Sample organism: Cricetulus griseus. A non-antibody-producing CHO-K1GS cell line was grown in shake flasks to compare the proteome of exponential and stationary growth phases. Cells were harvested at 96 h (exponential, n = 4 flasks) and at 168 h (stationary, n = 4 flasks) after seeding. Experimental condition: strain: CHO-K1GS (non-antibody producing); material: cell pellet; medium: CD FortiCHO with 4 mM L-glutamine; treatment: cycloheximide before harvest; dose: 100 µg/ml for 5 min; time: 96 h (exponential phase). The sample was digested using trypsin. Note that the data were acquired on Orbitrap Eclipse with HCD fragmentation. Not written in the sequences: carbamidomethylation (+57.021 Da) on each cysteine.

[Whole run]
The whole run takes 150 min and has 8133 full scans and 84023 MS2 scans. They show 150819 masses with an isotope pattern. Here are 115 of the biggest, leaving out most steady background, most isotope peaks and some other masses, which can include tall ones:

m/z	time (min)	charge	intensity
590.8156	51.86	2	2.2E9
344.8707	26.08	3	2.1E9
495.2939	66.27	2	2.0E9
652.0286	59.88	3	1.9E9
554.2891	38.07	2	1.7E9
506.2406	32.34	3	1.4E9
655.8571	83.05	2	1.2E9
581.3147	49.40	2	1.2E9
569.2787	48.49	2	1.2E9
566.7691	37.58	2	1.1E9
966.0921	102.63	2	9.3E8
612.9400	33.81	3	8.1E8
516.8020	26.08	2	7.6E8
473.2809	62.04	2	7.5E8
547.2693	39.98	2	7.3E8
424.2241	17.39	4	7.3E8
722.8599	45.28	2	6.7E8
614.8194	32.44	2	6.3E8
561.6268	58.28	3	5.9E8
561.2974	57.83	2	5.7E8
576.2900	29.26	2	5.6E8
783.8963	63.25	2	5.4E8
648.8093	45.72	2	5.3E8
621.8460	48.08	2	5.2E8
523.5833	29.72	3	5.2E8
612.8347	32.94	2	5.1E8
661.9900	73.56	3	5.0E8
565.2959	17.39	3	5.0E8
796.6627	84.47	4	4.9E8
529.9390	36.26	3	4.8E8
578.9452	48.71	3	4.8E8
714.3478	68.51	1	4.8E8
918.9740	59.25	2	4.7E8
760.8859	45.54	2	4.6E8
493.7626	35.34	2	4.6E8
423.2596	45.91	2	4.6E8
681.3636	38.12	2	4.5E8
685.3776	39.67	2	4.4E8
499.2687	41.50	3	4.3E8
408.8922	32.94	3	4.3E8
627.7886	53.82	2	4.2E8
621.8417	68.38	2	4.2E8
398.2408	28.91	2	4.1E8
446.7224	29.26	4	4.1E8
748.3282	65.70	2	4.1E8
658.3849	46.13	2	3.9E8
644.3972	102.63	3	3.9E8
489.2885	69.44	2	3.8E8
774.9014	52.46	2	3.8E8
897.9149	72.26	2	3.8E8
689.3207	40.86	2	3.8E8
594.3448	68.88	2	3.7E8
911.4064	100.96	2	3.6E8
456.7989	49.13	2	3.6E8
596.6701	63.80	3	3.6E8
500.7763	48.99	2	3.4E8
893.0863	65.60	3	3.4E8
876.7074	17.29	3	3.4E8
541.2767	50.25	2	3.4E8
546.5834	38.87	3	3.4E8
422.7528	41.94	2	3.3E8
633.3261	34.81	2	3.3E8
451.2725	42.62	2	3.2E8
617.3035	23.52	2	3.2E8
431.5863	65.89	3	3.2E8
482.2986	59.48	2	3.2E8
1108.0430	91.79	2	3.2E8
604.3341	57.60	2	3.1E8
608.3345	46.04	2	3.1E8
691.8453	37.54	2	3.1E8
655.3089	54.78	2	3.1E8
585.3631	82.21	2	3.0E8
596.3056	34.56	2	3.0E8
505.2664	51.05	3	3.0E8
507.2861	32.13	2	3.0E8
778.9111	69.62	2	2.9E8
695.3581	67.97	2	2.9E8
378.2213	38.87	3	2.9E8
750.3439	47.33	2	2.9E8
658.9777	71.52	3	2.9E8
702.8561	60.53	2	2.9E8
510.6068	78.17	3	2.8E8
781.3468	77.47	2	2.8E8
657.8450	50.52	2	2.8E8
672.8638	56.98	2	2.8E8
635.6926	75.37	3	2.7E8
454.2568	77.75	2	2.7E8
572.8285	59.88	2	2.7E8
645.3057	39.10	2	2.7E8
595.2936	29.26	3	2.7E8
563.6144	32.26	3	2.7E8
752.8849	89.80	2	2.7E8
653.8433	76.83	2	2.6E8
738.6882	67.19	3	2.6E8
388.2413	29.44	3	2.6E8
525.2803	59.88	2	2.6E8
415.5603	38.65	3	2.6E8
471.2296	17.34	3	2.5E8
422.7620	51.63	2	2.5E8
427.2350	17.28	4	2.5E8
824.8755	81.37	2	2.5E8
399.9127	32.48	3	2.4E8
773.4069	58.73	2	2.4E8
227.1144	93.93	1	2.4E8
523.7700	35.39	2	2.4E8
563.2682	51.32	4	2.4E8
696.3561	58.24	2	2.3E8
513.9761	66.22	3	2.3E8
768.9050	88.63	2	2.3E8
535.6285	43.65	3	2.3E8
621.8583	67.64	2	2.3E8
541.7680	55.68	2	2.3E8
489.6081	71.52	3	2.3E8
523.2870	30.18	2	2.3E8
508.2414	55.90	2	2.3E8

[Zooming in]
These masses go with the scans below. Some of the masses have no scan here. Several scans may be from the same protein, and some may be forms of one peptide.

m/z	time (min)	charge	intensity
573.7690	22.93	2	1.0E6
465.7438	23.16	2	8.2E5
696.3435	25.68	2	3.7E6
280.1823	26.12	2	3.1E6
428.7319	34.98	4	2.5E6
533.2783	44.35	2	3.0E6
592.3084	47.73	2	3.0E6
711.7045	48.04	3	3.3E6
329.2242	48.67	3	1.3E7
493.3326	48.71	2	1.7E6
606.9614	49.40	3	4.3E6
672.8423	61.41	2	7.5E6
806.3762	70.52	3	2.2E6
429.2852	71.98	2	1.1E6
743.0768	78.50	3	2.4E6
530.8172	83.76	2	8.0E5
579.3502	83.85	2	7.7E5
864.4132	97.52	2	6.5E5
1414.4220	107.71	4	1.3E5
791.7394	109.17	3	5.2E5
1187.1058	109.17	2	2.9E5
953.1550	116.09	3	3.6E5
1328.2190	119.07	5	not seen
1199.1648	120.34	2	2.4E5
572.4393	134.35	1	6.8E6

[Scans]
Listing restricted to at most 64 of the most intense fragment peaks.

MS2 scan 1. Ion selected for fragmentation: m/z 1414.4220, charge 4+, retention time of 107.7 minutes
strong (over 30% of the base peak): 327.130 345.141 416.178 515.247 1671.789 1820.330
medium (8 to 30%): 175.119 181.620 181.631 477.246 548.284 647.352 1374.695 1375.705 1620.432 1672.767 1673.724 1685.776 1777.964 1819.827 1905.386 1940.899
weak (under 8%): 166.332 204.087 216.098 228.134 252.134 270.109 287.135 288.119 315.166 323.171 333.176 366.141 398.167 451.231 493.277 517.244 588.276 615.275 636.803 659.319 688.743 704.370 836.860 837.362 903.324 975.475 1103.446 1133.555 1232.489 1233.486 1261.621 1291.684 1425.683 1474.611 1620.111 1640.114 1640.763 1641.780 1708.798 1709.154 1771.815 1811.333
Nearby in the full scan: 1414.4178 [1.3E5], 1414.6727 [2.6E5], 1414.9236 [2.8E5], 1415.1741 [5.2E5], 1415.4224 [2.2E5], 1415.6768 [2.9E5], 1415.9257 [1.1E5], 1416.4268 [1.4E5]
Ranked matches: no reliable match

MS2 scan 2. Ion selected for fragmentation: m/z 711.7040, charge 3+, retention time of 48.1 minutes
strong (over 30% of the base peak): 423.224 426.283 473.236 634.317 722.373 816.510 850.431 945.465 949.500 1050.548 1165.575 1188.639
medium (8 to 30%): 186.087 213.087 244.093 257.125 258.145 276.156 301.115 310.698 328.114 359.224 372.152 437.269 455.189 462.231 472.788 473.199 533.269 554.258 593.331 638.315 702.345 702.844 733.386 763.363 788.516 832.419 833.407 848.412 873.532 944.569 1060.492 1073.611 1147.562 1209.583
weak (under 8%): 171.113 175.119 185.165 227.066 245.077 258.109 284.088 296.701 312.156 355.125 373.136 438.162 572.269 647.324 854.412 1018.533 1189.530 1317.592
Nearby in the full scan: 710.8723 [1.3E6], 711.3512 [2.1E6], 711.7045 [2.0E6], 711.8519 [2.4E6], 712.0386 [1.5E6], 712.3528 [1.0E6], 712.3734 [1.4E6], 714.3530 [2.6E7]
Ranked matches: {"VAVRPPPVGAEDPDVTASAER": "99%"}
Source protein: Induced myeloid leukemia cell differentiation protein Mcl-1 homolog (Mcl1, A0A8C2MG79)
Interpreted peaks: y1 175.119 | y4 462.231 | y5 533.269 | y6 634.317 | y7 733.386 | y8 848.412 | y9 945.465 | y9^2 473.236 | y10 1060.492 | y11 1189.530 | y13 1317.592 | y17^2 854.412 | b2 171.113 | b4 426.283 | b6^2 310.698 | b7^2 359.224 | b8 816.510 | b9 873.532 | b9^2 437.269 | b10 944.569 | b10^2 472.788 | b11 1073.611 | b12 1188.639 | a8 788.516 | int(DP) 213.087 | int(ED-H2O) 227.066 | int(ED) 245.077 | int(GAE) 258.109 | int(PDV) 312.156 | int(DPD) 328.114 | int(GAED) 373.136
Probable co-eluting peptide: AGQDTVQEGIFEK [z=2] - b3 257.125 | y2 276.156 | b4 372.152 | y3 423.224 | b5 473.199 | b6 572.269 | y5 593.331 | y6 722.373 | y7 850.431 | y8 949.500 | y9 1050.548 | y10 1165.575

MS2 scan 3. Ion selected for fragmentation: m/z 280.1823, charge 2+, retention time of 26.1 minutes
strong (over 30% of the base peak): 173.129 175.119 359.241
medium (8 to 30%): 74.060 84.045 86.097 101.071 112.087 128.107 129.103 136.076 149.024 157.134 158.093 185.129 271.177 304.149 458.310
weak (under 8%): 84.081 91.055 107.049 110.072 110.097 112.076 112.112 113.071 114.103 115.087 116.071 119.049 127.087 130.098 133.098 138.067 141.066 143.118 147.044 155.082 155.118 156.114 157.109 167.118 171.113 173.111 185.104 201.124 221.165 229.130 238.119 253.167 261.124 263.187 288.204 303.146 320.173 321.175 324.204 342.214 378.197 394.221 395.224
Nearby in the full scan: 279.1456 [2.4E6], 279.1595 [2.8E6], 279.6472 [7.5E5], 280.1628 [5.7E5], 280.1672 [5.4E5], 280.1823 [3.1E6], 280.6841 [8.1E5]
Ranked matches: unknown

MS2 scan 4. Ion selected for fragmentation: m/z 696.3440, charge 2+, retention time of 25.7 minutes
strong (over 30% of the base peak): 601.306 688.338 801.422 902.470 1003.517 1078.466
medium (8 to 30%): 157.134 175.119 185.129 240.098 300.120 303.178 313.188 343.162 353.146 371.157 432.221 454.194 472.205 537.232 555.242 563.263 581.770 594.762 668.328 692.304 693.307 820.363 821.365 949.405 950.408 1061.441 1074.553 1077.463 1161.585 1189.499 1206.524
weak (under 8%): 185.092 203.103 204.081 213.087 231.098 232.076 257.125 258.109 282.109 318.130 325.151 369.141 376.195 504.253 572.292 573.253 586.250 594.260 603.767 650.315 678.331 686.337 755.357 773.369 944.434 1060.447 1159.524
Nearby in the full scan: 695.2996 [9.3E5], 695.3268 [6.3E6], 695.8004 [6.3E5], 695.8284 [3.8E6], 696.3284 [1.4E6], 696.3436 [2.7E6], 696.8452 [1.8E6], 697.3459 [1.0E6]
Ranked matches: {"ETSATTLSPGASNR": "99%"}
Source protein: Metabotropic glutamate receptor 2 (H671_4g11713, A0A061IBC8)
Interpreted peaks: y1 175.119 | y3 376.195 | y5 504.253 | y6 601.306 | y7 688.338 | y8 801.422 | y9 902.470 | y10 1003.517 | y11 1074.553 | y12 1161.585 | b2 231.098 | b3 318.130 | y12-H2O^2 572.292 | b2-H2O 213.087 | b3-H2O 300.120 | b4-H2O 371.157 | b5-H2O 472.205 | b6-H2O 573.253 | b7-H2O 686.337 | b8-H2O 773.369 | a2 203.103 | int(SP) 185.092
Probable co-eluting peptide: ALQQEQEMEQR [z=2] - b2 185.129 | y2 303.178 | b3 313.188 | y3 432.221 | y4 563.263 | y5 692.304 | y6 820.363 | y7 949.405 | y8 1077.463

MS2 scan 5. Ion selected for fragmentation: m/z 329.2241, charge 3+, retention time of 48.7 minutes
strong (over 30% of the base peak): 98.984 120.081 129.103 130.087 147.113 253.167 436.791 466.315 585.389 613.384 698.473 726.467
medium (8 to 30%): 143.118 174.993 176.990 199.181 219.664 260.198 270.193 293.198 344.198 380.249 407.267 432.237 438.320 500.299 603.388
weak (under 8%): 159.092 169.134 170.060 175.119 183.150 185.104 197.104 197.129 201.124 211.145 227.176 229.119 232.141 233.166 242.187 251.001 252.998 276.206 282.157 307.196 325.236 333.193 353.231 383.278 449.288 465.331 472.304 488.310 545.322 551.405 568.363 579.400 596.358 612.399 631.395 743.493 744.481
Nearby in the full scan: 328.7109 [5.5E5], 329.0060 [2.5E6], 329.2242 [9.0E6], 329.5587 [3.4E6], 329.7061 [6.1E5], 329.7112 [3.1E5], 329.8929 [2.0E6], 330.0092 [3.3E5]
Ranked matches: {"IIRPVFLK": "99%"}
Source protein: Receptor expression-enhancing protein (Reep5, A0A8C2QFU2)
Interpreted peaks: y1 147.113 | y2 260.198 | y3 407.267 | y5 603.388 | y6^2 380.249 | y7^2 436.791 | b2 227.176 | b3 383.278 | b5 579.400 | b6 726.467 | y1-H2O 129.103 | y1-NH3 130.087 | y2-H2O 242.187 | a2 199.181 | a5 551.405 | a6 698.473 | int(PVF) 344.198 | int(RPV) 353.231 | int(IRPV) 466.315 | int(RPVF) 500.299 | immonium F 120.081

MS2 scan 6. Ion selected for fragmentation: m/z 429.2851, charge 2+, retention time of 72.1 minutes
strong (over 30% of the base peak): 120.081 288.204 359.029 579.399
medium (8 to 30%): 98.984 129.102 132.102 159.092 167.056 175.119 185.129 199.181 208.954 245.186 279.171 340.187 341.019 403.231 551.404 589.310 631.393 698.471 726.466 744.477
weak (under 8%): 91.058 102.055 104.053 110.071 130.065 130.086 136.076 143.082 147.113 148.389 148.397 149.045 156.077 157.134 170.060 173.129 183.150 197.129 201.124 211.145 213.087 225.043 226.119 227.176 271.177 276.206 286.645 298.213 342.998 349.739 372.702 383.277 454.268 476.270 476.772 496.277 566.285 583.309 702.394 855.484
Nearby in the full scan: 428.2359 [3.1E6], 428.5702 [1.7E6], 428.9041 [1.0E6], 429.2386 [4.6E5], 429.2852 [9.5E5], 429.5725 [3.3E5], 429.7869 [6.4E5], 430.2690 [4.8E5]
Compared with scan 5, the neutral mass is about 128.09 Da lighter. Recurring here: that scan's b2, b3, b5 and b6. Shifted by that mass: that scan's y2 to 132.102 (y1 here), y3 to 279.171 (y2 here).
Ranked matches: {"IIRPVFL": "95%"}
Source protein: Receptor expression-enhancing protein (Reep5, A0A8C2QFU2)
Interpreted peaks: y1 132.102 | y2 279.171 | y5 631.393 | y6 744.477 | b2 227.176 | b3 383.277 | b5 579.399 | b6 726.466 | a2 199.181 | a5 551.404 | a6 698.471 | immonium F 120.081

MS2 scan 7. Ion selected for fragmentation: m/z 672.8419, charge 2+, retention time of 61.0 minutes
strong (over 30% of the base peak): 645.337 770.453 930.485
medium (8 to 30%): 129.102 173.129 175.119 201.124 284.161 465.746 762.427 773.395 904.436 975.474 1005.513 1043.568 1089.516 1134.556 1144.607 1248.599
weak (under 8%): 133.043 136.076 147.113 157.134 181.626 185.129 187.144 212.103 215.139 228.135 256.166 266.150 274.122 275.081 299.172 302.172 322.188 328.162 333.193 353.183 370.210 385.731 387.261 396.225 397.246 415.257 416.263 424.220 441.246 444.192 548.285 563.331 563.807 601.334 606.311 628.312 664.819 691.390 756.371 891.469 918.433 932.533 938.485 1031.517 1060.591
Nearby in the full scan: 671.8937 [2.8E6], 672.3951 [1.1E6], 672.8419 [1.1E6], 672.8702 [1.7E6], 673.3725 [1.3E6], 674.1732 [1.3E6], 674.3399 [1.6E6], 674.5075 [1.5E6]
Ranked matches: {"AALNAMQPPEFR": "99%"}
Source protein: VMA21 vacuolar H+-ATPase homolog (S. cerevisiae) (Vma21, G3I4B1)
Interpreted peaks: y1 175.119 | y2 322.188 | y4 548.285 | y5 645.337 | y6 773.395 | y7 904.436 | y8 975.474 | y9 1089.516 | b3 256.166 | b4 370.210 | b5 441.246 | y5-NH3 628.312 | y6-NH3 756.371 | b4-NH3 353.183 | b5-NH3 424.220 | int(ALN) 299.172
Probable co-eluting peptide: LSTLCPSAVLQR [z=2] - b2 201.124 | b3 302.172 | b4 415.257 | y3 416.263 | y7 770.453 | y8 930.485 | y9 1043.568

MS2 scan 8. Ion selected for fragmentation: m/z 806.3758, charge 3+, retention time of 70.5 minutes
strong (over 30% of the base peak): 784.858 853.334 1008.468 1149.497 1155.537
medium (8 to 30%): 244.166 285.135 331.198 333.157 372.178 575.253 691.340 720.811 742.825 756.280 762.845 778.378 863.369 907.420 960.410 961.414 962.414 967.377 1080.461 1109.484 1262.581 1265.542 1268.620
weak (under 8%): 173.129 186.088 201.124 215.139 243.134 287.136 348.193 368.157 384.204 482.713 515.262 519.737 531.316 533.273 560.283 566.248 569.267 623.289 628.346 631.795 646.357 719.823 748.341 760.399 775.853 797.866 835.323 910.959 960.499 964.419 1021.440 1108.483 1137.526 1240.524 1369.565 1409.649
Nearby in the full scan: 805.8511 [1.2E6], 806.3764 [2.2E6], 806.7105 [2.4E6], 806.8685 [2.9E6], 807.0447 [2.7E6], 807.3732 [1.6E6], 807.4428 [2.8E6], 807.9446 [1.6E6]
Ranked matches: {"FHVGSYGDTGQLFTESCSISPK": "99%"}
Source protein: Metabotropic glutamate receptor 2 (H671_4g11713, A0A061IBC8)
Interpreted peaks: y2 244.166 | y3 331.198 | y5 531.316 | y6 691.340 | y7 778.378 | y8 907.420 | y9 1008.468 | y10 1155.537 | y11 1268.620 | b2 285.135 | b3 384.204 | b7 748.341 | b8 863.369 | b9 964.419 | b9^2 482.713 | b10 1021.440 | b11 1149.497 | b11^2 575.253 | b12 1262.581 | b12^2 631.795 | b13 1409.649 | y10-H2O 1137.526 | y10-H2O^2 569.267 | b11-H2O^2 566.248 | int(GQ) 186.088 | int(TGQ) 287.136
Probable co-eluting peptide: SLFGQLNPPDTDHGD [z=2] - b2 201.124 | b3 348.193 | b5 533.273 | b6 646.357 | y7 756.280 | b7 760.399 | y8 853.334 | y9 967.377 | y10 1080.461 | y12 1265.542

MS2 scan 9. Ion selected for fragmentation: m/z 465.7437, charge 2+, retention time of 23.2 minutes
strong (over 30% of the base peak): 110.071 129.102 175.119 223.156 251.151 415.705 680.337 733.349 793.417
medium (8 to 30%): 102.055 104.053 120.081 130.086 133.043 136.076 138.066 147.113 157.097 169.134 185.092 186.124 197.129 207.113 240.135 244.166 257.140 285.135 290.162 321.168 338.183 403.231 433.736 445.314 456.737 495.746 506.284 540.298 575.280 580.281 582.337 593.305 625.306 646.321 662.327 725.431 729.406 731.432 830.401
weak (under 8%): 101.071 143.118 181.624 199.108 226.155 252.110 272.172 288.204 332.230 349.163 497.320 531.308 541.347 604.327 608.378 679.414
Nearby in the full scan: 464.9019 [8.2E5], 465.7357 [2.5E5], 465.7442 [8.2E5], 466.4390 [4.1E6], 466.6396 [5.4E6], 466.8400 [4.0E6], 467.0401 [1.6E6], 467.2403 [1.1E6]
Ranked matches: no reliable match

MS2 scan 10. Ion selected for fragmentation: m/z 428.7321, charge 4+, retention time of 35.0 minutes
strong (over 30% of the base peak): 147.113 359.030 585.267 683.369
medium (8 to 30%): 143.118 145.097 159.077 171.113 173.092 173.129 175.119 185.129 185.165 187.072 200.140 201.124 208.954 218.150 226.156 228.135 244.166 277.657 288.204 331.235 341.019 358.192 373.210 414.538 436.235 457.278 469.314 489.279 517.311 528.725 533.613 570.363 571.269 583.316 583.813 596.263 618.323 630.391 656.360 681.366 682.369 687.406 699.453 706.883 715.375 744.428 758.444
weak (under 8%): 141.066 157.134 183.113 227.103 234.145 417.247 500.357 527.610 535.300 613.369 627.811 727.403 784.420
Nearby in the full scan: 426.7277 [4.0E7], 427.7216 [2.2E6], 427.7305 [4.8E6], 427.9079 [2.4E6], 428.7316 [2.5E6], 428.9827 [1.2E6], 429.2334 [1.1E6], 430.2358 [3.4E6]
Ranked matches: no confident match

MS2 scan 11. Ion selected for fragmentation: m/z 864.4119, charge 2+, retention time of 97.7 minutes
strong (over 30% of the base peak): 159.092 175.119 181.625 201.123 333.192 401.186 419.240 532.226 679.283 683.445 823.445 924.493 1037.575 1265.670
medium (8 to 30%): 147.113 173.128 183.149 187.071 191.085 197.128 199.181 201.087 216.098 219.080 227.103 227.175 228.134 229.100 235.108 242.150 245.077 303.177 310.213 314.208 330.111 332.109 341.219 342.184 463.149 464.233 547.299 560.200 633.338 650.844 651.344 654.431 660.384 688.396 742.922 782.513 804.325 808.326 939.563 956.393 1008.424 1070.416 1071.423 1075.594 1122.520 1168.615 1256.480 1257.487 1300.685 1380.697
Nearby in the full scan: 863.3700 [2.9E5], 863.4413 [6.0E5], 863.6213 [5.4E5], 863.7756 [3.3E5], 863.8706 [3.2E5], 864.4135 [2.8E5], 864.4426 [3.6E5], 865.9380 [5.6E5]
Ranked matches: {"MSEDPMLTYLQPFR": "99%"}
Source protein: Serine-protein kinase ATM (LOC100754226, A0A9J7G270)
Interpreted peaks: y1 175.119 | y3 419.240 | y4 547.299 | y5 660.384 | y6 823.445 | y7 924.493 | y8 1037.575 | y9 1168.615 | y10 1265.670 | y10^2 633.338 | y11 1380.697 | b2 219.080 | b4 463.149 | b5 560.200 | b7 804.325 | b3-H2O 330.111 | a2 191.085 | int(SED) 332.109 | int(PML) 342.184
Probable co-eluting peptide: AEVSQACNFLLSQQMADGGWGEDFESCEQR [z=4] - b2 201.087 | y2 303.177 | y5 679.283 | y6 808.326 | y8 1070.416 | y10 1256.480

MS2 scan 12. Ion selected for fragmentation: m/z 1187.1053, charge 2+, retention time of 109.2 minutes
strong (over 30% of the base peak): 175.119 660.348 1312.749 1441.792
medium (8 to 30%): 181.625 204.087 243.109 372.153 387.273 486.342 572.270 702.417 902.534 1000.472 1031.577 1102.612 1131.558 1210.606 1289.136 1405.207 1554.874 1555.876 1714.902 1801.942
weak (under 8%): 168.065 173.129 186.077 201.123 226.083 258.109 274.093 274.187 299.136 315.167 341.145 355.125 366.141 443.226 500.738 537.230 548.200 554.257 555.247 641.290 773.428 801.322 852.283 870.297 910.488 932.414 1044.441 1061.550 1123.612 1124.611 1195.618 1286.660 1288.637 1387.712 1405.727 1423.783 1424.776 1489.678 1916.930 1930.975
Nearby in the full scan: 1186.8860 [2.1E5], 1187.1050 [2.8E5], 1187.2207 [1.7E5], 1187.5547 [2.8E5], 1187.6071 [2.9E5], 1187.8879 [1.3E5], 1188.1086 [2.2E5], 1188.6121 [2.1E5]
Ranked matches: {"SINQESCIEPLAESITDVLVR": "99%"}
Source protein: Induced myeloid leukemia cell differentiation protein Mcl-1 homolog (Mcl1, A0A8C2MG79)
Interpreted peaks: y1 175.119 | y2 274.187 | y3 387.273 | y4 486.342 | y6 702.417 | y8 902.534 | y9 1031.577 | y10 1102.612 | y12 1312.749 | y13 1441.792 | y14 1554.874 | y15 1714.902 | y16 1801.942 | y17 1930.975 | b2 201.123 | b3 315.167 | b4 443.226 | b5 572.270 | b8 932.414 | y13-H2O 1423.783 | y13-NH3 1424.776 | b5-H2O 554.257 | b5-NH3 555.247 | b6-H2O 641.290 | b7-H2O 801.322 | b9-NH3 1044.441 | a2 173.129 | int(NQ) 243.109 | int(QE) 258.109 | int(NQE) 372.153 | y14 isotope 1555.876

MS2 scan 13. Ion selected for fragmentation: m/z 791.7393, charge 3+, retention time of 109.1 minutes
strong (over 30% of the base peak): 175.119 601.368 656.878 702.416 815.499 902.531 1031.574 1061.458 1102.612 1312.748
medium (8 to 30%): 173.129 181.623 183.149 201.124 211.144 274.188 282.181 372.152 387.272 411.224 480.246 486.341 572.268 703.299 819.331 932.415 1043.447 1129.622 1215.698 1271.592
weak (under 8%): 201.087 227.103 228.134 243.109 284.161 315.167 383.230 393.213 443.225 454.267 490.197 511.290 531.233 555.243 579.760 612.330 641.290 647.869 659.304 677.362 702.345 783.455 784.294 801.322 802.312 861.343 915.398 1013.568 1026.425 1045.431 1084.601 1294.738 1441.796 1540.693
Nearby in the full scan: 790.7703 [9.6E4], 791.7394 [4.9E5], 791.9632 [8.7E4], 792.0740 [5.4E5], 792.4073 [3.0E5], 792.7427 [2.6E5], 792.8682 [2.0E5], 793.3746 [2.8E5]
Same neutral mass as scan 12, in a different charge state and at about the same time. Shared peaks include that scan's y3, y4, y6, y8, y9, y10, y12 and y13.
Ranked matches: {"SINQESCIEPLAESITDVLVR": "99%"}
Source protein: Induced myeloid leukemia cell differentiation protein Mcl-1 homolog (Mcl1, A0A8C2MG79)
Interpreted peaks: y1 175.119 | y2 274.188 | y3 387.272 | y4 486.341 | y5 601.368 | y6 702.416 | y7 815.499 | y8 902.531 | y9 1031.574 | y10 1102.612 | y11 1215.698 | y12 1312.748 | y12^2 656.878 | y13 1441.796 | b2 201.124 | b3 315.167 | b4 443.225 | b5 572.268 | b6 659.304 | b7 819.331 | b8 932.415 | b9 1061.458 | b11 1271.592 | y9-H2O 1013.568 | y10-H2O 1084.601 | y12-H2O 1294.738 | y12-H2O^2 647.869 | b5-NH3 555.243 | b6-H2O 641.290 | b7-H2O 801.322 | b7-NH3 802.312 | b8-NH3 915.398 | b9-H2O 1043.447 | b14-H2O 1540.693 | a2 173.129 | int(PL-CO) 183.149 | int(AE) 201.087 | int(PL) 211.144 | int(EP) 227.103 | int(IN) 228.134 | int(NQ) 243.109 | int(PLA) 282.181 | int(NQE) 372.152 | int(EPLA) 411.224 | int(ESCI) 490.197

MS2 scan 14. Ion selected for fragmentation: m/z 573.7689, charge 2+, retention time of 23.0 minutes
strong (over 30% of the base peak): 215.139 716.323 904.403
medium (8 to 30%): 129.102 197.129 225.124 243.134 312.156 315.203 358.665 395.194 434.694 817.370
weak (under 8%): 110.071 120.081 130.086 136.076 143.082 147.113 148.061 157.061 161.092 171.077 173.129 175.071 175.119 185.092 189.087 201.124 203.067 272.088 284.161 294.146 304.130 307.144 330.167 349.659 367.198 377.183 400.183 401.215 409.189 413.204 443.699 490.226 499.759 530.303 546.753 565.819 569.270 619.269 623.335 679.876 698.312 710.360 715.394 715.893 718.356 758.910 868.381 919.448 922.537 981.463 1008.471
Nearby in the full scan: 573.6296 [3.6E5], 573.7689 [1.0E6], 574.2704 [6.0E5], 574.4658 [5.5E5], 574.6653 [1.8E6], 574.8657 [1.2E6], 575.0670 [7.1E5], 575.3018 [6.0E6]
Ranked matches: {"ELSTPERGEE": "99%"}
Source protein: a variant or close relative of Metabotropic glutamate receptor 2 (H671_4g11713, A0A061IBC8)
Interpreted peaks: y1 148.061 | y4 490.226 | y5 619.269 | y6 716.323 | y6^2 358.665 | y7 817.370 | y7^2 409.189 | y8 904.403 | b2 243.134 | b3 330.167 | y6-H2O 698.312 | y6-H2O^2 349.659 | y7-H2O^2 400.183 | y8-H2O^2 443.699 | b2-H2O 225.124 | b3-H2O 312.156 | b4-H2O 413.204 | b9-H2O 981.463 | a2 215.139 | int(ST-CO) 161.092 | int(ST-H2O) 171.077 | int(LS-CO) 173.129 | int(ST) 189.087 | int(LS) 201.124 | int(PERGE) 569.270

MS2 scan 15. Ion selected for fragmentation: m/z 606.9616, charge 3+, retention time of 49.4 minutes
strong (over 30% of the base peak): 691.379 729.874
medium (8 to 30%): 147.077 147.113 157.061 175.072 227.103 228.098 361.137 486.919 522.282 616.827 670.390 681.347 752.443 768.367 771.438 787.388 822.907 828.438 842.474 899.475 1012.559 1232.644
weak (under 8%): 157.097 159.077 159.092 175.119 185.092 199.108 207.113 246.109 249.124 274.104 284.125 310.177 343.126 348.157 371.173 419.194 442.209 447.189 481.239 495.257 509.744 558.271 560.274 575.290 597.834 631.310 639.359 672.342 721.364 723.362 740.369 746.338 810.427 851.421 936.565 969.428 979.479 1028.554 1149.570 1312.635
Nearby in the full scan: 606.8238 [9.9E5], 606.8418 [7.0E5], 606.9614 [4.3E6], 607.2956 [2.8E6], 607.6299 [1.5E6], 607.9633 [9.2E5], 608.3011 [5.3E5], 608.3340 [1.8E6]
Ranked matches: {"SSADPEGYLAHPVNAYK": "99%"}
Source protein: procollagen-proline 4-dioxygenase (P4ha2, A0A9J7GEC4)
Interpreted peaks: y1 147.113 | y2 310.177 | y4 495.257 | y6 691.379 | y7 828.438 | y8 899.475 | y9 1012.559 | y11 1232.644 | y11^2 616.827 | y12^2 681.347 | y13^2 729.874 | y14^2 787.388 | y15^2 822.907 | b2 175.072 | b3 246.109 | b4 361.137 | y12-H2O^2 672.342 | y13-NH3^2 721.364 | b2-H2O 157.061 | b3-H2O 228.098 | b4-H2O 343.126 | a2 147.077 | int(SA) 159.077 | int(PE-CO) 199.108 | int(PE) 227.103 | int(SAD) 274.104 | int(ADP) 284.125 | int(PEGY) 447.189 | int(PEGYL) 560.274 | int(PEGYLA) 631.310

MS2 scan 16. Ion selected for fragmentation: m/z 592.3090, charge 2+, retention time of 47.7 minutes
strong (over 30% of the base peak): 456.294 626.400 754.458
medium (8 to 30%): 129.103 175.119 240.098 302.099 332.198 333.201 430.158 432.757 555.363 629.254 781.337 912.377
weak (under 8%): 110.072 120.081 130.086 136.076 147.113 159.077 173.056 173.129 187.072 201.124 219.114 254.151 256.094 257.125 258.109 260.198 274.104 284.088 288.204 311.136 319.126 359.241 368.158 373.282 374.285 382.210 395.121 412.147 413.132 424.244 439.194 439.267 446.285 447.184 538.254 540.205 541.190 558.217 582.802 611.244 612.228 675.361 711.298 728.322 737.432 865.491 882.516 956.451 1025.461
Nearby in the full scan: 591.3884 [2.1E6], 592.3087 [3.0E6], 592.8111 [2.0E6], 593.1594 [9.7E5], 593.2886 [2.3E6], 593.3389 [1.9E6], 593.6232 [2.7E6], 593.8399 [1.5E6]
Ranked matches: {"EGGGEAGLLPGAR": "90%"}
Source protein: Induced myeloid leukemia cell differentiation protein Mcl-1 homolog (Mcl1, A0A8C2MG79)
Interpreted peaks: y1 175.119 | y6 626.400 | y8 754.458 | b2 187.072 | b5 430.158 | b7 558.217 | y8-NH3 737.432 | y9-H2O 865.491 | b5-H2O 412.147 | b7-H2O 540.205 | a2 159.077 | int(GEA-H2O) 240.098 | int(GEA) 258.109
Probable co-eluting peptide: ASLMNEDFEK [z=2] - y1 147.113 | y4 538.254 | y6 781.337 | y7 912.377 | y8 1025.461

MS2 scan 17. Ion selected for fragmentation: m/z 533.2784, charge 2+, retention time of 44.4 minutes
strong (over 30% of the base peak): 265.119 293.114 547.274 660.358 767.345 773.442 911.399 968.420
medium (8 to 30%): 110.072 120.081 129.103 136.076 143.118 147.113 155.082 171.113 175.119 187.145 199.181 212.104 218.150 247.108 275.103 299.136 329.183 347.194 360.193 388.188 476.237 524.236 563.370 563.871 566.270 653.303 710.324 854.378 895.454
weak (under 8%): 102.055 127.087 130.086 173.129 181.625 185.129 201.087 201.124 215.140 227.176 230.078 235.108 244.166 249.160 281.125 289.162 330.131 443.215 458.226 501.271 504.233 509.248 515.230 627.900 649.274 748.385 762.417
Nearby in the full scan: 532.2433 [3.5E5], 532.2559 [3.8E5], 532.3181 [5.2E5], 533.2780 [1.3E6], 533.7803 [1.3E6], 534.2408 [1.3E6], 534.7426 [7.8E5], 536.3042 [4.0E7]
Ranked matches: {"EYILAEEAK": "99%"}
Source protein: procollagen-proline 4-dioxygenase (P4ha2, A0A9J7GEC4)
Interpreted peaks: y1 147.113 | y2 218.150 | y3 347.194 | y4 476.237 | y5 547.274 | y6 660.358 | y7 773.442 | b2 293.114 | y1-H2O 129.103 | y1-NH3 130.086 | y2-NH3 201.124 | y3-H2O 329.183 | y4-H2O 458.226 | b2-H2O 275.103 | b3-H2O 388.188 | b4-H2O 501.271 | a1 102.055 | a2 265.119 | int(LA) 185.129 | int(IL-CO) 199.181 | int(AE) 201.087 | int(IL) 227.176 | int(AEE) 330.131 | int(LAEE) 443.215 | immonium Y 136.076

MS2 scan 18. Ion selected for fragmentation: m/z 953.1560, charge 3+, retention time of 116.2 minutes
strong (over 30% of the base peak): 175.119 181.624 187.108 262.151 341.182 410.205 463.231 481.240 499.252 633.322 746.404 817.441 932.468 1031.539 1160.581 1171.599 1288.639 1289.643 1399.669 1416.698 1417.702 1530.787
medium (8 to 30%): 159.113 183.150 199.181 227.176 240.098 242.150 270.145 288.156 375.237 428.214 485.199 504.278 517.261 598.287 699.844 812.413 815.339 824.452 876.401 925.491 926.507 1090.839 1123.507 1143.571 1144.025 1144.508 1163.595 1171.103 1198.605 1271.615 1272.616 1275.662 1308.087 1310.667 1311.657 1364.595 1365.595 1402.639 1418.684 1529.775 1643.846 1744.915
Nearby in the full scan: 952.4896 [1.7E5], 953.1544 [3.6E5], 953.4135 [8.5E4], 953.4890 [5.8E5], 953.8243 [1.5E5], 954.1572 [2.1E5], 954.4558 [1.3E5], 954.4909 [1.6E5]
Ranked matches: {"SVTASAPGSENLTLIQQEVDALEELSR": "99%"}
Source protein: Golgi pH regulator (GPR89, B2ZXD5)
Interpreted peaks: y1 175.119 | y2 262.151 | y3 375.237 | y4 504.278 | y5 633.322 | y6 746.404 | y7 817.441 | y8 932.468 | y9 1031.539 | y10 1160.581 | y11 1288.639 | y12 1416.698 | y13 1529.775 | y21^2 1171.103 | b2 187.108 | b3 288.156 | b6 517.261 | y11-NH3 1271.615 | y12-NH3 1399.669 | y12-H2O^2 699.844 | b3-H2O 270.145 | b4-H2O 341.182 | b5-H2O 428.214 | b6-H2O 499.252 | b14-H2O 1310.667 | a2 159.113 | int(LI-CO) 199.181 | int(LI) 227.176 | int(IQ) 242.150 | int(PGSEN) 485.199 | int(PGSENL) 598.287 | y11-NH3 isotope 1272.616 | y11 isotope 1289.643 | y12 isotope 1417.702 | y13 isotope 1530.787

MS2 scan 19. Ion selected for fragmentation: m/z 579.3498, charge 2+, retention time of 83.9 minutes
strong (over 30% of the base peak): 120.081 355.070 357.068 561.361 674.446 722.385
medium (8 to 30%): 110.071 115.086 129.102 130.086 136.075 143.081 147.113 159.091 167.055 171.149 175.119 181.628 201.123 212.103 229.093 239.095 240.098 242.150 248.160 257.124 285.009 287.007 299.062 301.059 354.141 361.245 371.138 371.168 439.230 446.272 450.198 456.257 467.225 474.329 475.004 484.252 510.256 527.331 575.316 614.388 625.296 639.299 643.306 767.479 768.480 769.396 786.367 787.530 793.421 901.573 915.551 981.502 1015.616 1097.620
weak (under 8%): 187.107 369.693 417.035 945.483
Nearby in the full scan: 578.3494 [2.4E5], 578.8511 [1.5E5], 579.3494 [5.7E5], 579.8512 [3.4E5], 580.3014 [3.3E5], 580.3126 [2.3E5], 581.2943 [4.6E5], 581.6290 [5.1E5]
Ranked matches: {"AANNILSLLTK": "99%"}
Source protein: tRNA (guanine(6)-N(2))-methyltransferase THUMP3 (Thumpd3, A0A8C2QP91)
Interpreted peaks: y1 147.113 | y2 248.160 | y3 361.245 | y4 474.329 | y5 561.361 | y6 674.446 | y7 787.530 | y8 901.573 | y9 1015.616 | b2 143.081 | b3 257.124 | b4 371.168 | b5 484.252 | y1-H2O 129.102 | y1-NH3 130.086 | b3-NH3 240.098 | b4-NH3 354.141 | b5-NH3 467.225 | a2 115.086 | a5 456.257

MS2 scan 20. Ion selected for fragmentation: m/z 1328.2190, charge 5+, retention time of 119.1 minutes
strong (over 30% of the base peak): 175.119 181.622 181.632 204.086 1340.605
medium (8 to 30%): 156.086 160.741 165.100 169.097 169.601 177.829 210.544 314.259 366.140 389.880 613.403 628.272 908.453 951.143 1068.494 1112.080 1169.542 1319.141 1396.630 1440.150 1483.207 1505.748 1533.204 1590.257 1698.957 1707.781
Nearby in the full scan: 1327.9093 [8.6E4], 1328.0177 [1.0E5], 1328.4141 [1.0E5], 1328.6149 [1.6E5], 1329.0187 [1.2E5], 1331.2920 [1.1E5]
Ranked matches: unknown

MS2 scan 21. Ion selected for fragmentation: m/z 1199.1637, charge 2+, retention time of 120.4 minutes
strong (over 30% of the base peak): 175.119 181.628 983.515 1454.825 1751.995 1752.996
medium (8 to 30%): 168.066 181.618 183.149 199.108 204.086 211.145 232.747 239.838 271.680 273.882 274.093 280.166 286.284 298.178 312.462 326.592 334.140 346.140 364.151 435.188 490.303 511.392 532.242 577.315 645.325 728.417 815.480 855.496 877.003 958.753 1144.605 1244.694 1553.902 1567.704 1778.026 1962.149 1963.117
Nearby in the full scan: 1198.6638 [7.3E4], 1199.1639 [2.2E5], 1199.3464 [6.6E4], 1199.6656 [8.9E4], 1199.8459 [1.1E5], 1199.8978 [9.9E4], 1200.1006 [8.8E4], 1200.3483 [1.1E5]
Ranked matches: {"EYAAPIPTVPLEFLPEEIVLR isolated at M+1": "90%"}
Source protein: Metabotropic glutamate receptor 2 (H671_4g11713, A0A061IBC8)
Interpreted peaks: y1 175.119 | y7 855.496 | y10 1244.694 | y12 1454.825 | y13 1553.902 | y15 1751.995 | y17 1962.149 | b3 364.151 | b4 435.188 | b5 532.242 | b6 645.325 | b3-H2O 346.140 | int(PI-CO) 183.149 | int(PT) 199.108 | int(PI) 211.145 | int(PTV-H2O) 280.166 | int(PTV) 298.178 | y15 isotope 1752.996

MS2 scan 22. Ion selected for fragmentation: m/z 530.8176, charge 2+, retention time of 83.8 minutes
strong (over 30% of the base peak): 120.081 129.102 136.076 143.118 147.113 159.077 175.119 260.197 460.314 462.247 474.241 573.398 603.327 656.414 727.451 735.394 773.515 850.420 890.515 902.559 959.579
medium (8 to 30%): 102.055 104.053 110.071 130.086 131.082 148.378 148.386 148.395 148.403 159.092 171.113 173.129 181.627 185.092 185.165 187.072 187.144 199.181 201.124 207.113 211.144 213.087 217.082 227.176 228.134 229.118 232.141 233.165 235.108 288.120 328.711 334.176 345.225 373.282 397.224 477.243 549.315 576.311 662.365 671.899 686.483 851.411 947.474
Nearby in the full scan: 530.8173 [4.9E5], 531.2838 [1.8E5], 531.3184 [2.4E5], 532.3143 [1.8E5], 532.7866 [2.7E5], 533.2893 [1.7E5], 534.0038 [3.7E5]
Ranked matches: {"TGESILSLLK": "99%"}
Source protein: Dol-P-Man:Man(5)GlcNAc(2)-PP-Dol alpha-1,3-mannosyltransferase (H671_4g11661, A0A061I618)
Interpreted peaks: y1 147.113 | y2 260.197 | y3 373.282 | y4 460.314 | y5 573.398 | y6 686.483 | y7 773.515 | y8 902.559 | y9 959.579 | b2 159.077 | b3 288.120 | y1-H2O 129.102 | y1-NH3 130.086 | a2 131.082 | immonium E 102.055

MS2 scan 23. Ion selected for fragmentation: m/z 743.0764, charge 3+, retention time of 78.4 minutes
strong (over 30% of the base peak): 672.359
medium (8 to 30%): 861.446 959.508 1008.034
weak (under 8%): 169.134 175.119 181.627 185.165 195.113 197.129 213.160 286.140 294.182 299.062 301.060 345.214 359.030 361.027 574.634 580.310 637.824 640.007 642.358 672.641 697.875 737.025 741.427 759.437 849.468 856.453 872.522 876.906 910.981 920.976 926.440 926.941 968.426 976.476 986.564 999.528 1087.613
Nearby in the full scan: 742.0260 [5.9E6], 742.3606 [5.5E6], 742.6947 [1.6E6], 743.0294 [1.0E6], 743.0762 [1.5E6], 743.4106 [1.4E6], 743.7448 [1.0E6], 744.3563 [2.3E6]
Ranked matches: {"VLPPVPTEGLRPDDVPALADR": "90%"}
Source protein: 1-acyl-sn-glycerol-3-phosphate acyltransferase (H671_1g3844, G3HZC6)
Interpreted peaks: y1 175.119 | y6 642.358 | y7 741.427 | y8 856.453 | y13^2 697.875 | y16^2 861.446 | y17^2 910.981 | y18^2 959.508 | y18^3 640.007 | y19^2 1008.034 | y19^3 672.359 | b2 213.160 | y19-NH3^2 999.528 | a2 185.165 | int(PPV) 294.182

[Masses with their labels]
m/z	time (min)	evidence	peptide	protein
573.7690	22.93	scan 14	ELSTPERGEE	a variant or close relative of Metabotropic glutamate receptor 2 (A0A061IBC8)
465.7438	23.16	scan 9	not assigned	-
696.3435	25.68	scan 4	ETSATTLSPGASNR	Metabotropic glutamate receptor 2 (A0A061IBC8)
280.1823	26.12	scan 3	not assigned	-
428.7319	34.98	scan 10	not assigned	-
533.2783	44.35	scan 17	EYILAEEAK	P4ha2
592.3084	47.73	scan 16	EGGGEAGLLPGAR	Mcl1
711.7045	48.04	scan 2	VAVRPPPVGAEDPDVTASAER	Mcl1
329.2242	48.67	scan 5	IIRPVFLK	Reep5
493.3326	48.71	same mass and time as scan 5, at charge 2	IIRPVFLK	Reep5
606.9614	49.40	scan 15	SSADPEGYLAHPVNAYK	P4ha2
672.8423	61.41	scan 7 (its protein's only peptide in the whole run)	AALNAMQPPEFR	Vma21 (rests on one peptide)
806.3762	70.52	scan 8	FHVGSYGDTGQLFTESCSISPK	Metabotropic glutamate receptor 2 (A0A061IBC8)
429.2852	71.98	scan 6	IIRPVFL	Reep5
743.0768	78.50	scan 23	VLPPVPTEGLRPDDVPALADR	1-acyl-sn-glycerol-3-phosphate acyltransferase (G3HZC6)
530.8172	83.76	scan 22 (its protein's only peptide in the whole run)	TGESILSLLK	Dol-P-Man:Man(5)GlcNAc(2)-PP-Dol alpha-1,3-mannosyltransferase (A0A061I618) (rests on one peptide)
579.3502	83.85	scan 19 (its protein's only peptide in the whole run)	AANNILSLLTK	Thumpd3 (rests on one peptide)
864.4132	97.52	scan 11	MSEDPMLTYLQPFR	Serine-protein kinase ATM (A0A9J7G270)
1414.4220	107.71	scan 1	not assigned	-
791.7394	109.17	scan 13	SINQESCIEPLAESITDVLVR	Mcl1
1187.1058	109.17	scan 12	SINQESCIEPLAESITDVLVR	Mcl1
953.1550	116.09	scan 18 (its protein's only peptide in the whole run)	SVTASAPGSENLTLIQQEVDALEELSR	GPR89 (rests on one peptide)
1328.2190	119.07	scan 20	not assigned	-
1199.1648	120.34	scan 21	EYAAPIPTVPLEFLPEEIVLR isolated at M+1	Metabotropic glutamate receptor 2 (A0A061IBC8)
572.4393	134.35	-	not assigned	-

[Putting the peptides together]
- Scans 2, 12, 13 and 16: 3 peptides of Induced myeloid leukemia cell differentiation protein Mcl-1 homolog (Mcl1, A0A8C2MG79). These scans cover residues 43-76 and 270-290 of its 340 residues.
- Scans 4, 8, 14 and 21: 4 peptides of Metabotropic glutamate receptor 2 (H671_4g11713, A0A061IBC8) or of its close relatives.
- Scans 5 and 6: 2 peptides of Receptor expression-enhancing protein (Reep5, A0A8C2QFU2). These scans cover residues 140-147 of its 189 residues.
- Scans 15 and 17: 2 peptides of procollagen-proline 4-dioxygenase (P4ha2, A0A9J7GEC4). These scans cover residues 111-119 and 137-153 of its 620 residues.